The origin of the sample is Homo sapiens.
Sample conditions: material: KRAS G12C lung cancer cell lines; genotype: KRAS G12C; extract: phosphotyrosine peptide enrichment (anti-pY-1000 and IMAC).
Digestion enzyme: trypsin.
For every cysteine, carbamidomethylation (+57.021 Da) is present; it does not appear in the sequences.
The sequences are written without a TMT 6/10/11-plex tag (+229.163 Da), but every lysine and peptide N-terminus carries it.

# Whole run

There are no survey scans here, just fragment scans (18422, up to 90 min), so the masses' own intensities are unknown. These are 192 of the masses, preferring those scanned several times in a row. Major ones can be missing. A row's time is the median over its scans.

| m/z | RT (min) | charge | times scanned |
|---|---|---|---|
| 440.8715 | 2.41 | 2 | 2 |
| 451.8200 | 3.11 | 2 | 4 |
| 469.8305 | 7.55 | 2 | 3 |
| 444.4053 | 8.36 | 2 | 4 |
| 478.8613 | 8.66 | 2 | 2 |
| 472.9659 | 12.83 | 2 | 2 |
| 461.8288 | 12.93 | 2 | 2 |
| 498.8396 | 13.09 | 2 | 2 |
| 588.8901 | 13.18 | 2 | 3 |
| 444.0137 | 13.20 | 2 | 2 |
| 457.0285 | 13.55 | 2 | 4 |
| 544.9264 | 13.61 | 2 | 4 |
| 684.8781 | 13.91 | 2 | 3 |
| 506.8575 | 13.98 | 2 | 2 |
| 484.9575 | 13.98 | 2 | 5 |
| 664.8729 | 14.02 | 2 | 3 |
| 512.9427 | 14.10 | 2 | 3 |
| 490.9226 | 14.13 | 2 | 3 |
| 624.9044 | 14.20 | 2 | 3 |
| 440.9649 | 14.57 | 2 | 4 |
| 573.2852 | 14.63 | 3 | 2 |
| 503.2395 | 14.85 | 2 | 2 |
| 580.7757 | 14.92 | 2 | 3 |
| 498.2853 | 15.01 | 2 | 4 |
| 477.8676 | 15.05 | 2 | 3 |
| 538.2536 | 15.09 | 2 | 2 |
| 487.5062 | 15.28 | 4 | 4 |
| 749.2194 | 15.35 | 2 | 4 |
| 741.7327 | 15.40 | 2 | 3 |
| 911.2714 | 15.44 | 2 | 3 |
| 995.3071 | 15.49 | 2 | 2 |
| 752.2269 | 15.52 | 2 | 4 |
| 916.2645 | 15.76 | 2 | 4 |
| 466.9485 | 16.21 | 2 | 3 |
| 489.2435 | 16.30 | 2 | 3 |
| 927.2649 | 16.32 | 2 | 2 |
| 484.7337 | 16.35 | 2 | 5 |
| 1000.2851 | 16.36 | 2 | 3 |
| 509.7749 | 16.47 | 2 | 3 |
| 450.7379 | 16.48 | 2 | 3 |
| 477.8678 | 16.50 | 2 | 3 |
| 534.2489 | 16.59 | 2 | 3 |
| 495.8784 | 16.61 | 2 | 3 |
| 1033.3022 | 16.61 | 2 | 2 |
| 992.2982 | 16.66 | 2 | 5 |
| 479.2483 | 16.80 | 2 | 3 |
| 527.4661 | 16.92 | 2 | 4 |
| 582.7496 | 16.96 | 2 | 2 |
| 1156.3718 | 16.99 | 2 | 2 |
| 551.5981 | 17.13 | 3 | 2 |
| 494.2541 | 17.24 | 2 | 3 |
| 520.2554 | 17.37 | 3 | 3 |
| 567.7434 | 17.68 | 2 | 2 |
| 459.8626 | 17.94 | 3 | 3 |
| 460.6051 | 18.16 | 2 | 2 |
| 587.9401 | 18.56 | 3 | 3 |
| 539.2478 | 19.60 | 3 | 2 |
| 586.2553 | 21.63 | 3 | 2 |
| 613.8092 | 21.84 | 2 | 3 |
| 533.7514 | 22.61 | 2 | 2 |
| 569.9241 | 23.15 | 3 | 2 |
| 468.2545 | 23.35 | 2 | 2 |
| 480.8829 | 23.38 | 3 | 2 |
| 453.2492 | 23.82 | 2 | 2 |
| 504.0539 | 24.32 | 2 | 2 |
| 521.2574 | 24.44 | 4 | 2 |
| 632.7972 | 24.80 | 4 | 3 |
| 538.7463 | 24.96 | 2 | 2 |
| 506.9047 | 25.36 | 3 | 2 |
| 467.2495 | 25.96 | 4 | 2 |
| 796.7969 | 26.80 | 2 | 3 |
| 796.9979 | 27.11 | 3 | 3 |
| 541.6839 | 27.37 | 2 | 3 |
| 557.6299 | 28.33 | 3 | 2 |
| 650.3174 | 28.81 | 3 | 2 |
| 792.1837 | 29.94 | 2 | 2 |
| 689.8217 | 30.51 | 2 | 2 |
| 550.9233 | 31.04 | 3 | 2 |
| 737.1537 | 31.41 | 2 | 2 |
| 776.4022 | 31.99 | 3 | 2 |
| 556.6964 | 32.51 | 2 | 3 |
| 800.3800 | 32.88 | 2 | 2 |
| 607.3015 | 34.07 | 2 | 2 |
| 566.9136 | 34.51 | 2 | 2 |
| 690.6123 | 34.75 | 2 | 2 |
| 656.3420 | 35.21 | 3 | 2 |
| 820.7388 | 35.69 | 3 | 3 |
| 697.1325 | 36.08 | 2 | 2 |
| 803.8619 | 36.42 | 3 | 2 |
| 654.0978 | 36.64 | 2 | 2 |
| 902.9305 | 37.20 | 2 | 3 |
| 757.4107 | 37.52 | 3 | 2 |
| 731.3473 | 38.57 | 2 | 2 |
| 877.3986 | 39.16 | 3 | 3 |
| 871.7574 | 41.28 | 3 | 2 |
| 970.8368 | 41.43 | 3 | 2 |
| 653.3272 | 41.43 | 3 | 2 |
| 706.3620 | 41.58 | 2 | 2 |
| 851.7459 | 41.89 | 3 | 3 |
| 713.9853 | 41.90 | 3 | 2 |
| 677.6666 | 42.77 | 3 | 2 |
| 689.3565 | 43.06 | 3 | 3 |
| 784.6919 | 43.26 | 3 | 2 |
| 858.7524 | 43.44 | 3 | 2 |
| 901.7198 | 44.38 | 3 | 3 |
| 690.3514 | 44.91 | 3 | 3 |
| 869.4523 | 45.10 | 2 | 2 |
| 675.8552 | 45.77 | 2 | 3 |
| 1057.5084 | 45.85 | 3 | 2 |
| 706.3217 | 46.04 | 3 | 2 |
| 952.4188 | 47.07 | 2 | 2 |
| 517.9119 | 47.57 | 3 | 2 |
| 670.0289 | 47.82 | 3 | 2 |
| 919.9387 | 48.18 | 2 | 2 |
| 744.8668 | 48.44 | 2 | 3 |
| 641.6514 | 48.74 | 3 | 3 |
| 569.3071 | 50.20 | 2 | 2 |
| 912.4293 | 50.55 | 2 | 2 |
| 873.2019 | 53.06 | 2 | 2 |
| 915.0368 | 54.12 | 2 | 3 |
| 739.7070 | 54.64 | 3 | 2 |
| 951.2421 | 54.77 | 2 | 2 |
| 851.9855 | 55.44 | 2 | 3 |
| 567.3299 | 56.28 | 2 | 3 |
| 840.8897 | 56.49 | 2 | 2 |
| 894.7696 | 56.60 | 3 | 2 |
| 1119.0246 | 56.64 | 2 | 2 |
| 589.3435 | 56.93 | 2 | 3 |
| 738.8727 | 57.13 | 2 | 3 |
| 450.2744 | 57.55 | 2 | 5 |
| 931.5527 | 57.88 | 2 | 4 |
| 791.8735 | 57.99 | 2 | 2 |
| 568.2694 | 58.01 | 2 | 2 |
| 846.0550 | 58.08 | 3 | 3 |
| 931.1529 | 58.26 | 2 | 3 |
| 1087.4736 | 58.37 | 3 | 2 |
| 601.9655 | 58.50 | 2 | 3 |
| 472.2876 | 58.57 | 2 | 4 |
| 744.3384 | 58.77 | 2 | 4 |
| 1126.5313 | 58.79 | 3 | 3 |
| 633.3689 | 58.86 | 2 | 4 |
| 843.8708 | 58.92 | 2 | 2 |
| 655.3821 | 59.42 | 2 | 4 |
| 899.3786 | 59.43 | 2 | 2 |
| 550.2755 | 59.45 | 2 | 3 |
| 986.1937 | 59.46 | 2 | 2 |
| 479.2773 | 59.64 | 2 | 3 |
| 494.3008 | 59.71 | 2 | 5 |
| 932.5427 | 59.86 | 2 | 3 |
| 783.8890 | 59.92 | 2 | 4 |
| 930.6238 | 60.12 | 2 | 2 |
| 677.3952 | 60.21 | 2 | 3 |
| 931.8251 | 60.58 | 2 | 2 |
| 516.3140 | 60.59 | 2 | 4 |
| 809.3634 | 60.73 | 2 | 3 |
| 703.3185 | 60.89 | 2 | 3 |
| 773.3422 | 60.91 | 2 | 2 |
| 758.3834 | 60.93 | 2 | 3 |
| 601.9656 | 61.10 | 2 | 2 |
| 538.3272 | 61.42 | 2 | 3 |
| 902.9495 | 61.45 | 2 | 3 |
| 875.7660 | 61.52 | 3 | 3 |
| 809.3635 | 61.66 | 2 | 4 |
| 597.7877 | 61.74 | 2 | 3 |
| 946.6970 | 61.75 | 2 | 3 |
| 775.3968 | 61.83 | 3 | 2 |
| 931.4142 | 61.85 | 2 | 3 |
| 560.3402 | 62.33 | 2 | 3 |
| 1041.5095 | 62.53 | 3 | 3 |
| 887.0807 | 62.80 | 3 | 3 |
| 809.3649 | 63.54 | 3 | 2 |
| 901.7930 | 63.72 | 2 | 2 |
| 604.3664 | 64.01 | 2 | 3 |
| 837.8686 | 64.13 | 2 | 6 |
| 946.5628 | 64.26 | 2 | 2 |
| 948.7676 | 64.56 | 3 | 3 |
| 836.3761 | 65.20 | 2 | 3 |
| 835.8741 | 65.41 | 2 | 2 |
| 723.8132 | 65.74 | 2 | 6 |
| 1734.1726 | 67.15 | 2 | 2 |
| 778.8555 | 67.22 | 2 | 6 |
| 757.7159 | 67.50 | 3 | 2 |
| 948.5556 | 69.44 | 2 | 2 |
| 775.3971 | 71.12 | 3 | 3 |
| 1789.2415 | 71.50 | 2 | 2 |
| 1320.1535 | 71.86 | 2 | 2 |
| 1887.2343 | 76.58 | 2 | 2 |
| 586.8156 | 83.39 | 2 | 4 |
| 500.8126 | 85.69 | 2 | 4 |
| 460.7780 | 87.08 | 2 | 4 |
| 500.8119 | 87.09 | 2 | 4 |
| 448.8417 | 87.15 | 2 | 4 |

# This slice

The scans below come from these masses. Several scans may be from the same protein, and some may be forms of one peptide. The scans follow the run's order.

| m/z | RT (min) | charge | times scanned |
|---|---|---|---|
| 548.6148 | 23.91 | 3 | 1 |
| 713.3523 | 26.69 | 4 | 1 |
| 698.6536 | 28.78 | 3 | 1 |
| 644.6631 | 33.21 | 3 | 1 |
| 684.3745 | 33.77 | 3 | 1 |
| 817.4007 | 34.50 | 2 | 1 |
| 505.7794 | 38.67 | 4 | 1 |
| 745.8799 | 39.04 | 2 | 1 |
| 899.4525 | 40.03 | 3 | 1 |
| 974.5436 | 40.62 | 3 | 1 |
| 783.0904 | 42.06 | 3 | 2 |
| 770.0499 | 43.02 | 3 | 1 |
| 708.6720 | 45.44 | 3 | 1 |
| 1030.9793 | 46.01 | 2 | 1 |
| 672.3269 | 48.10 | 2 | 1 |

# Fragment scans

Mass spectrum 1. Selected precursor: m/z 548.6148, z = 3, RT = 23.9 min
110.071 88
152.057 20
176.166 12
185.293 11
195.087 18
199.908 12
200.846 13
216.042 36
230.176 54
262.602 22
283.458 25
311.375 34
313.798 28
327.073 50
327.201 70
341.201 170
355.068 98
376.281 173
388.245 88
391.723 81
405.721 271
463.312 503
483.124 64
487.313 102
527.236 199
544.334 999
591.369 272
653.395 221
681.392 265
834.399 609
What it could be:
* SAVGHEY[Phospho]QSK | 99%
From: Src substrate cortactin (CTTN, Q14247)
Peaks accounted for:
544.334	b4
834.399	y4
463.312	y2
591.369	y3
405.721	b6^2
681.392	b5
653.395	a5
527.236	b7^2
376.281	y1
341.201	b5^2
487.313	b3
388.245	b2
110.071	immonium H
216.042	immonium Y(ph)

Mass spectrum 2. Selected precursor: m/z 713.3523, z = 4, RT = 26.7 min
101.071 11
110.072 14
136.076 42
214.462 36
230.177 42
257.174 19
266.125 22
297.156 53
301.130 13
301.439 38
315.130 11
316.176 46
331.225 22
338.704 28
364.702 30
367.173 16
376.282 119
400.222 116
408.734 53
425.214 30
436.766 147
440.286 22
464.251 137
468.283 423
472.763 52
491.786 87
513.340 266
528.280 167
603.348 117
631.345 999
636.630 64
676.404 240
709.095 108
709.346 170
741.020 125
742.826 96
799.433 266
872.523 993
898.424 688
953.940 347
What it could be:
* THYPAQQGEY[Phospho]QTHQPVYHK | 98%
From: BAG family molecular chaperone regulator 3 (BAG3, O95817)
Peaks accounted for:
631.345	b3
872.523	y5
898.424	y12^2
468.283	b2
953.940	y13-NH3^2
799.433	b5
513.340	y2
676.404	y3
709.346	precursor-NH3^4+i
528.280	b7^2
436.766	y5^2
464.251	b6^2
376.282	y1
603.348	a3
400.222	b5^2
709.095	precursor-NH3^4
742.826	b10^2
297.156	internal PAQ
316.176	b3^2
136.076	immonium Y
364.702	b4^2
425.214	internal PAQQ
338.704	y3^2
266.125	internal HQ
440.286	a2
331.225	b1
257.174	y2^2
367.173	internal QTH
110.072	immonium H
301.130	internal HY
101.071	immonium Q
315.130	internal QGE

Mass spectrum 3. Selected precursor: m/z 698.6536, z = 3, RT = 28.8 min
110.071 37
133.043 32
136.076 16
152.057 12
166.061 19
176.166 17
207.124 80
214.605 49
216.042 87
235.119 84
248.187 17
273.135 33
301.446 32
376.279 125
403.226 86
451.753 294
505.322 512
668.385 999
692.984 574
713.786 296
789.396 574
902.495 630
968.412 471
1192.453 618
What it could be:
* TTENNY[Phospho]CPHYEK | 98%
From: Ephrin-B1 (EFNB1, P98172)
Peaks accounted for:
668.385	y3
902.495	y5
1192.453	b7
692.984	precursor-NH3^3
789.396	b5
505.322	y2
713.786	b9^2
451.753	y5^2
376.279	y1
216.042	immonium Y(ph)
403.226	y4^2
235.119	internal PH
207.124	internal PH-CO
110.071	immonium H
133.043	immonium C(cam)
136.076	immonium Y

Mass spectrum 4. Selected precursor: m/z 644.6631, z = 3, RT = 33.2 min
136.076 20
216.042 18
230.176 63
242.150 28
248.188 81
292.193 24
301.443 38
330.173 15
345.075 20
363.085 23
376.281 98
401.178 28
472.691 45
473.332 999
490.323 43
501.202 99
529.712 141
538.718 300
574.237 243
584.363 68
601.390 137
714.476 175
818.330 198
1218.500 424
What it could be:
* GSSGGY[Phospho]GSGGAALQPK | 90%
From: WAS/WASL-interacting protein family member 2 (WIPF2, Q8TF74)
Peaks accounted for:
473.332	y2
1218.500	b12
818.330	b6
714.476	y4
601.390	y3
376.281	y1
584.363	y3-NH3
242.150	internal LQ
136.076	immonium Y
216.042	immonium Y(ph)

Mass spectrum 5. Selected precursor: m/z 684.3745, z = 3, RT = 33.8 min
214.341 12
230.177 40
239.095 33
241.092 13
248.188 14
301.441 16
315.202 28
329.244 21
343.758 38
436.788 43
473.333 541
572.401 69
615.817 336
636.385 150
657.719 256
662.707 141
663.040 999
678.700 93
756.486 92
What it could be:
* VKGEY[Phospho]DM[Oxidation]TVPK selected as M+1 | 98%
From: Neuroblast differentiation-associated protein AHNAK (AHNAK, Q09666)
Peaks accounted for:
663.040	precursor-CH4SO^3+i
473.333	y2
615.817	b6^2
662.707	precursor-CH4SO^3
756.486	y5-CH4SO
572.401	y3
436.788	b4^2
343.758	b2^2
329.244	b1

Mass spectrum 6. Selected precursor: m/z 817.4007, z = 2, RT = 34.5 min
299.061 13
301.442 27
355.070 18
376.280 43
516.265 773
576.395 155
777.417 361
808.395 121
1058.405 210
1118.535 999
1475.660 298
What it could be:
* GGGDPY[Phospho]SDLSK | 90%
From: Metal transporter CNNM3 (CNNM3, Q8NE01)
Peaks accounted for:
1118.535	y7
516.265	b4
1058.405	b8
576.395	y3
808.395	precursor-H2O^2
376.280	y1

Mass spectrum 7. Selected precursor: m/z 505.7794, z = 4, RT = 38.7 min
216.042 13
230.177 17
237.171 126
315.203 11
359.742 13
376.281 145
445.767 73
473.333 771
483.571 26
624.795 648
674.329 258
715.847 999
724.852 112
What it could be:
* MKGDY[Phospho]DVTVPK | 99%
From: Neuroblast differentiation-associated protein AHNAK (AHNAK, Q09666)
Peaks accounted for:
715.847	b8-H2O^2
473.333	y2
624.795	b6^2
674.329	b7^2
376.281	y1
237.171	y2^2
724.852	b8^2
445.767	b4^2
359.742	b2^2

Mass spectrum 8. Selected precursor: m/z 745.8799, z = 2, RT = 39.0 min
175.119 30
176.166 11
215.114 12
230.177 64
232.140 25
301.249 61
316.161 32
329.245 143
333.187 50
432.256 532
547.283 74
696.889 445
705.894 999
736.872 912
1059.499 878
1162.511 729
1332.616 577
What it could be:
* VTAY[Phospho]TVDVTGR | 99%
From: Neuroblast differentiation-associated protein AHNAK (AHNAK, Q09666)
Peaks accounted for:
736.872	precursor-H2O^2
1059.499	b7
1162.511	y10
432.256	y4
696.889	precursor-H3PO4^2
547.283	y5
333.187	y3
316.161	y3-NH3
175.119	y1
232.140	y2
215.114	y2-NH3

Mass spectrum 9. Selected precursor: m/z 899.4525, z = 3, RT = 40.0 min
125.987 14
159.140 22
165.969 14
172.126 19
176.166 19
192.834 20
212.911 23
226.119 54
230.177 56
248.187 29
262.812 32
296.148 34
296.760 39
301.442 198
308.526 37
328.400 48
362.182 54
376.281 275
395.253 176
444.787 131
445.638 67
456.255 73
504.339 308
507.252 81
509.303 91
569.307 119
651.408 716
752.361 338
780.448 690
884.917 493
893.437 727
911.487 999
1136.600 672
What it could be:
* KSDVEY[Phospho]ENGPQMEFQK | 99%
From: Sickle tail protein homolog (KIAA1217, Q5T5P2)
Peaks accounted for:
911.487	y5
893.437	b11^2
651.408	y3
780.448	y4
1136.600	y7
884.917	b11-NH3^2
752.361	b8^2
504.339	y2
376.281	y1
395.253	b3^2
444.787	b4^2
509.303	b5^2
456.255	y5^2
226.119	internal PQ

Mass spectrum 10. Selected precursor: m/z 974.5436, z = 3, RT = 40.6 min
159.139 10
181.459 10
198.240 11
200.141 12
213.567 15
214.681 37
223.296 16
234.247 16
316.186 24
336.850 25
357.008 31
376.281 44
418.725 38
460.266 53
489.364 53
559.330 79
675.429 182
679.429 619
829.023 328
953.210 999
What it could be:
* M[Oxidation]KGDY[Phospho]DVTVPKVEGEIK selected as M+1 | 80%
From: Neuroblast differentiation-associated protein AHNAK (AHNAK, Q09666), if the peptide is right
Peaks accounted for:
679.429	y8^2
829.023	y11^2
675.429	y4
489.364	y2
376.281	y1

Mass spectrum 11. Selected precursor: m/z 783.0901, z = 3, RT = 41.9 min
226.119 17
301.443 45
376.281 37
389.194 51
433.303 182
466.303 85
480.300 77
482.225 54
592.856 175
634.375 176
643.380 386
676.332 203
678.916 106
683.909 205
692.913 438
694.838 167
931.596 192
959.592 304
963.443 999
What it could be:
* LRPLSYPQTVGETY[Phospho]GK | 99%
From: Isoform B of Ras-related C3 botulinum toxin substrate 1 (RAC1, P63000-2)
Peaks accounted for:
963.443	y6
692.913	b10^2
643.380	b9^2
959.592	b6
683.909	b10-H2O^2
676.332	y3
931.596	a6
433.303	y2
634.375	b9-H2O^2
592.856	b8^2
694.838	y10^2
480.300	b6^2
482.225	y6^2
389.194	y4^2
376.281	y1
226.119	internal PQ

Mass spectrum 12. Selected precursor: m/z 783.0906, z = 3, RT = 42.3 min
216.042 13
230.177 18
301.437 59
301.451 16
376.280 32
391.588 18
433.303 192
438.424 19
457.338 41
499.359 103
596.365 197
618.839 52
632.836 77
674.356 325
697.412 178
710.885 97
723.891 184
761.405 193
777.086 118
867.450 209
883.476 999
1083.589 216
What it could be:
* LRPLSY[Phospho]PQTVGETYGK | 95%
From: Isoform B of Ras-related C3 botulinum toxin substrate 1 (RAC1, P63000-2)
Peaks accounted for:
883.476	y6
674.356	b9-H2O^2
1083.589	y8
867.450	b13-H2O^2
596.365	y3
761.405	b11^2
433.303	y2
723.891	b10-H2O^2
697.412	y4
777.086	precursor-H2O^3
499.359	b2
632.836	b8^2
376.280	y1
216.042	immonium Y(ph)

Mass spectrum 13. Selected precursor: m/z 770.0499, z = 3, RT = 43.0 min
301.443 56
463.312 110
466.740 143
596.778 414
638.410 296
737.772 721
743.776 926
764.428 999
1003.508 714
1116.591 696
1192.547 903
What it could be:
* FSDQAGPAIPTSNSY[Phospho]SK | 60%
From: Isoform 13 of Serine/threonine-protein kinase MARK2 (MARK2, Q7KZI7-13), if the peptide is right
Peaks accounted for:
1192.547	y8
1003.508	b8
1116.591	b9
596.778	y8^2
463.312	y2

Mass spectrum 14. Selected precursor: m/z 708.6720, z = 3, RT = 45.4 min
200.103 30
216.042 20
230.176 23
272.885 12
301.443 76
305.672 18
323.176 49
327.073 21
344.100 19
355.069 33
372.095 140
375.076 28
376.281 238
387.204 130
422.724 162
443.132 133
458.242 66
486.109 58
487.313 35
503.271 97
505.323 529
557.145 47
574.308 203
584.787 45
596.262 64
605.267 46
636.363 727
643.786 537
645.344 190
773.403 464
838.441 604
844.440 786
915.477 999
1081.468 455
What it could be:
* GTDAAQAAQY[Phospho]MAMEK | 99%
From: Sickle tail protein homolog (KIAA1217, Q5T5P2)
Peaks accounted for:
915.477	b8
844.440	b7
636.363	y3
838.441	y5
505.323	y2
773.403	b6
1081.468	y6
376.281	y1
574.308	b4
645.344	b5
372.095	internal QY[Phospho]
443.132	internal AQY[Phospho]
503.271	b3
596.262	y7-H2O^2
605.267	y7^2
487.313	y2-H2O
200.103	internal AQ
216.042	immonium Y(ph)
344.100	internal QY[Phospho]-CO

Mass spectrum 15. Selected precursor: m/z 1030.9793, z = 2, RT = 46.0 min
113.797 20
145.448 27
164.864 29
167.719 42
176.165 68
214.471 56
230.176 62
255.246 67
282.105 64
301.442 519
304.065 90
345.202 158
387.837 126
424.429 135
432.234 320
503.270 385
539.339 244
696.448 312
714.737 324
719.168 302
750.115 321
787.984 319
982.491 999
What it could be:
* DSAPY[Phospho]GEYGSWYK | 40%
* DSAPYGEY[Phospho]GSWYK | 40%
* DSAPYGEYGS[Phospho]WYK | 5%
Same sequence; the site is what is uncertain.
From: Kinesin light chain 2 (KLC2, Q9H0B6)
Fragments explained for the leading candidate:
503.270	b3
432.234	b2
539.339	y2
345.202	b1

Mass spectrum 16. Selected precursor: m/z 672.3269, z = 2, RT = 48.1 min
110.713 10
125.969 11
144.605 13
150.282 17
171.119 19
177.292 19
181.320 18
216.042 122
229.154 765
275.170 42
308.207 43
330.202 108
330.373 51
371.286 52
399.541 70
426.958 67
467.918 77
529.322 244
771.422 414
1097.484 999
What it could be:
* AIDNQY[Phospho]TPL | 95%
From: SH2B adapter protein 3 (SH2B3, Q9UQQ2)
Peaks accounted for:
1097.484	b7-H2O
229.154	y2
771.422	b5
529.322	b3
216.042	immonium Y(ph)
330.202	y3

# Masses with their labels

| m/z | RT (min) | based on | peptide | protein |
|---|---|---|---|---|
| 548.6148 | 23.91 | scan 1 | SAVGHEY[Phospho]QSK | CTTN |
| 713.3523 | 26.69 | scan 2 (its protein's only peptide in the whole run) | THYPAQQGEY[Phospho]QTHQPVYHK | BAG3 (rests on one peptide) |
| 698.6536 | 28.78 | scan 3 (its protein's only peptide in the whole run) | TTENNY[Phospho]CPHYEK | EFNB1 (rests on one peptide) |
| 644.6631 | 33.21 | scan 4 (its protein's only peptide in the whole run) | GSSGGY[Phospho]GSGGAALQPK | WIPF2 (rests on one peptide) |
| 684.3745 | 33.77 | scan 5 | VKGEY[Phospho]DM[Oxidation]TVPK selected as M+1 | AHNAK |
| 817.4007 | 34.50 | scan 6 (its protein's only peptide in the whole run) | GGGDPY[Phospho]SDLSK | CNNM3 (rests on one peptide) |
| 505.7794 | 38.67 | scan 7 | MKGDY[Phospho]DVTVPK | AHNAK |
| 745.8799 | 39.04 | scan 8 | VTAY[Phospho]TVDVTGR | AHNAK |
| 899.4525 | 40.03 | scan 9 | KSDVEY[Phospho]ENGPQMEFQK | KIAA1217 |
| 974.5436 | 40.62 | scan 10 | M[Oxidation]KGDY[Phospho]DVTVPKVEGEIK selected as M+1 (uncertain) | AHNAK, if the peptide is right |
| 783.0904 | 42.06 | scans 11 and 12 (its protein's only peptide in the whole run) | LRPLSYPQTVGETY[Phospho]GK | RAC1 (rests on one peptide) |
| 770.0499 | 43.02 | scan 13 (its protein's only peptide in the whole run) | FSDQAGPAIPTSNSY[Phospho]SK (uncertain) | MARK2, if the peptide is right (rests on one peptide) |
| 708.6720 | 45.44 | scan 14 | GTDAAQAAQY[Phospho]MAMEK | KIAA1217 |
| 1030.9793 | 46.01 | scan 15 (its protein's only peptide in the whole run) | DSAPY[Phospho]GEYGSWYK (site uncertain) | KLC2 (rests on one peptide) |
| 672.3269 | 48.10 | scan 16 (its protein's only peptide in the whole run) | AIDNQY[Phospho]TPL | SH2B3 (rests on one peptide) |

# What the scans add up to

- Scans 5, 7 and 8: 3 peptides of Neuroblast differentiation-associated protein AHNAK (AHNAK, Q09666). These scans cover residues 157-167, 960-970 and 1465-1475 of its 5890 residues. Scan 10 may belong here too.
- Scans 9 and 14: 2 peptides of Sickle tail protein homolog (KIAA1217, Q5T5P2). These scans cover residues 828-842 and 1189-1204 of its 1943 residues.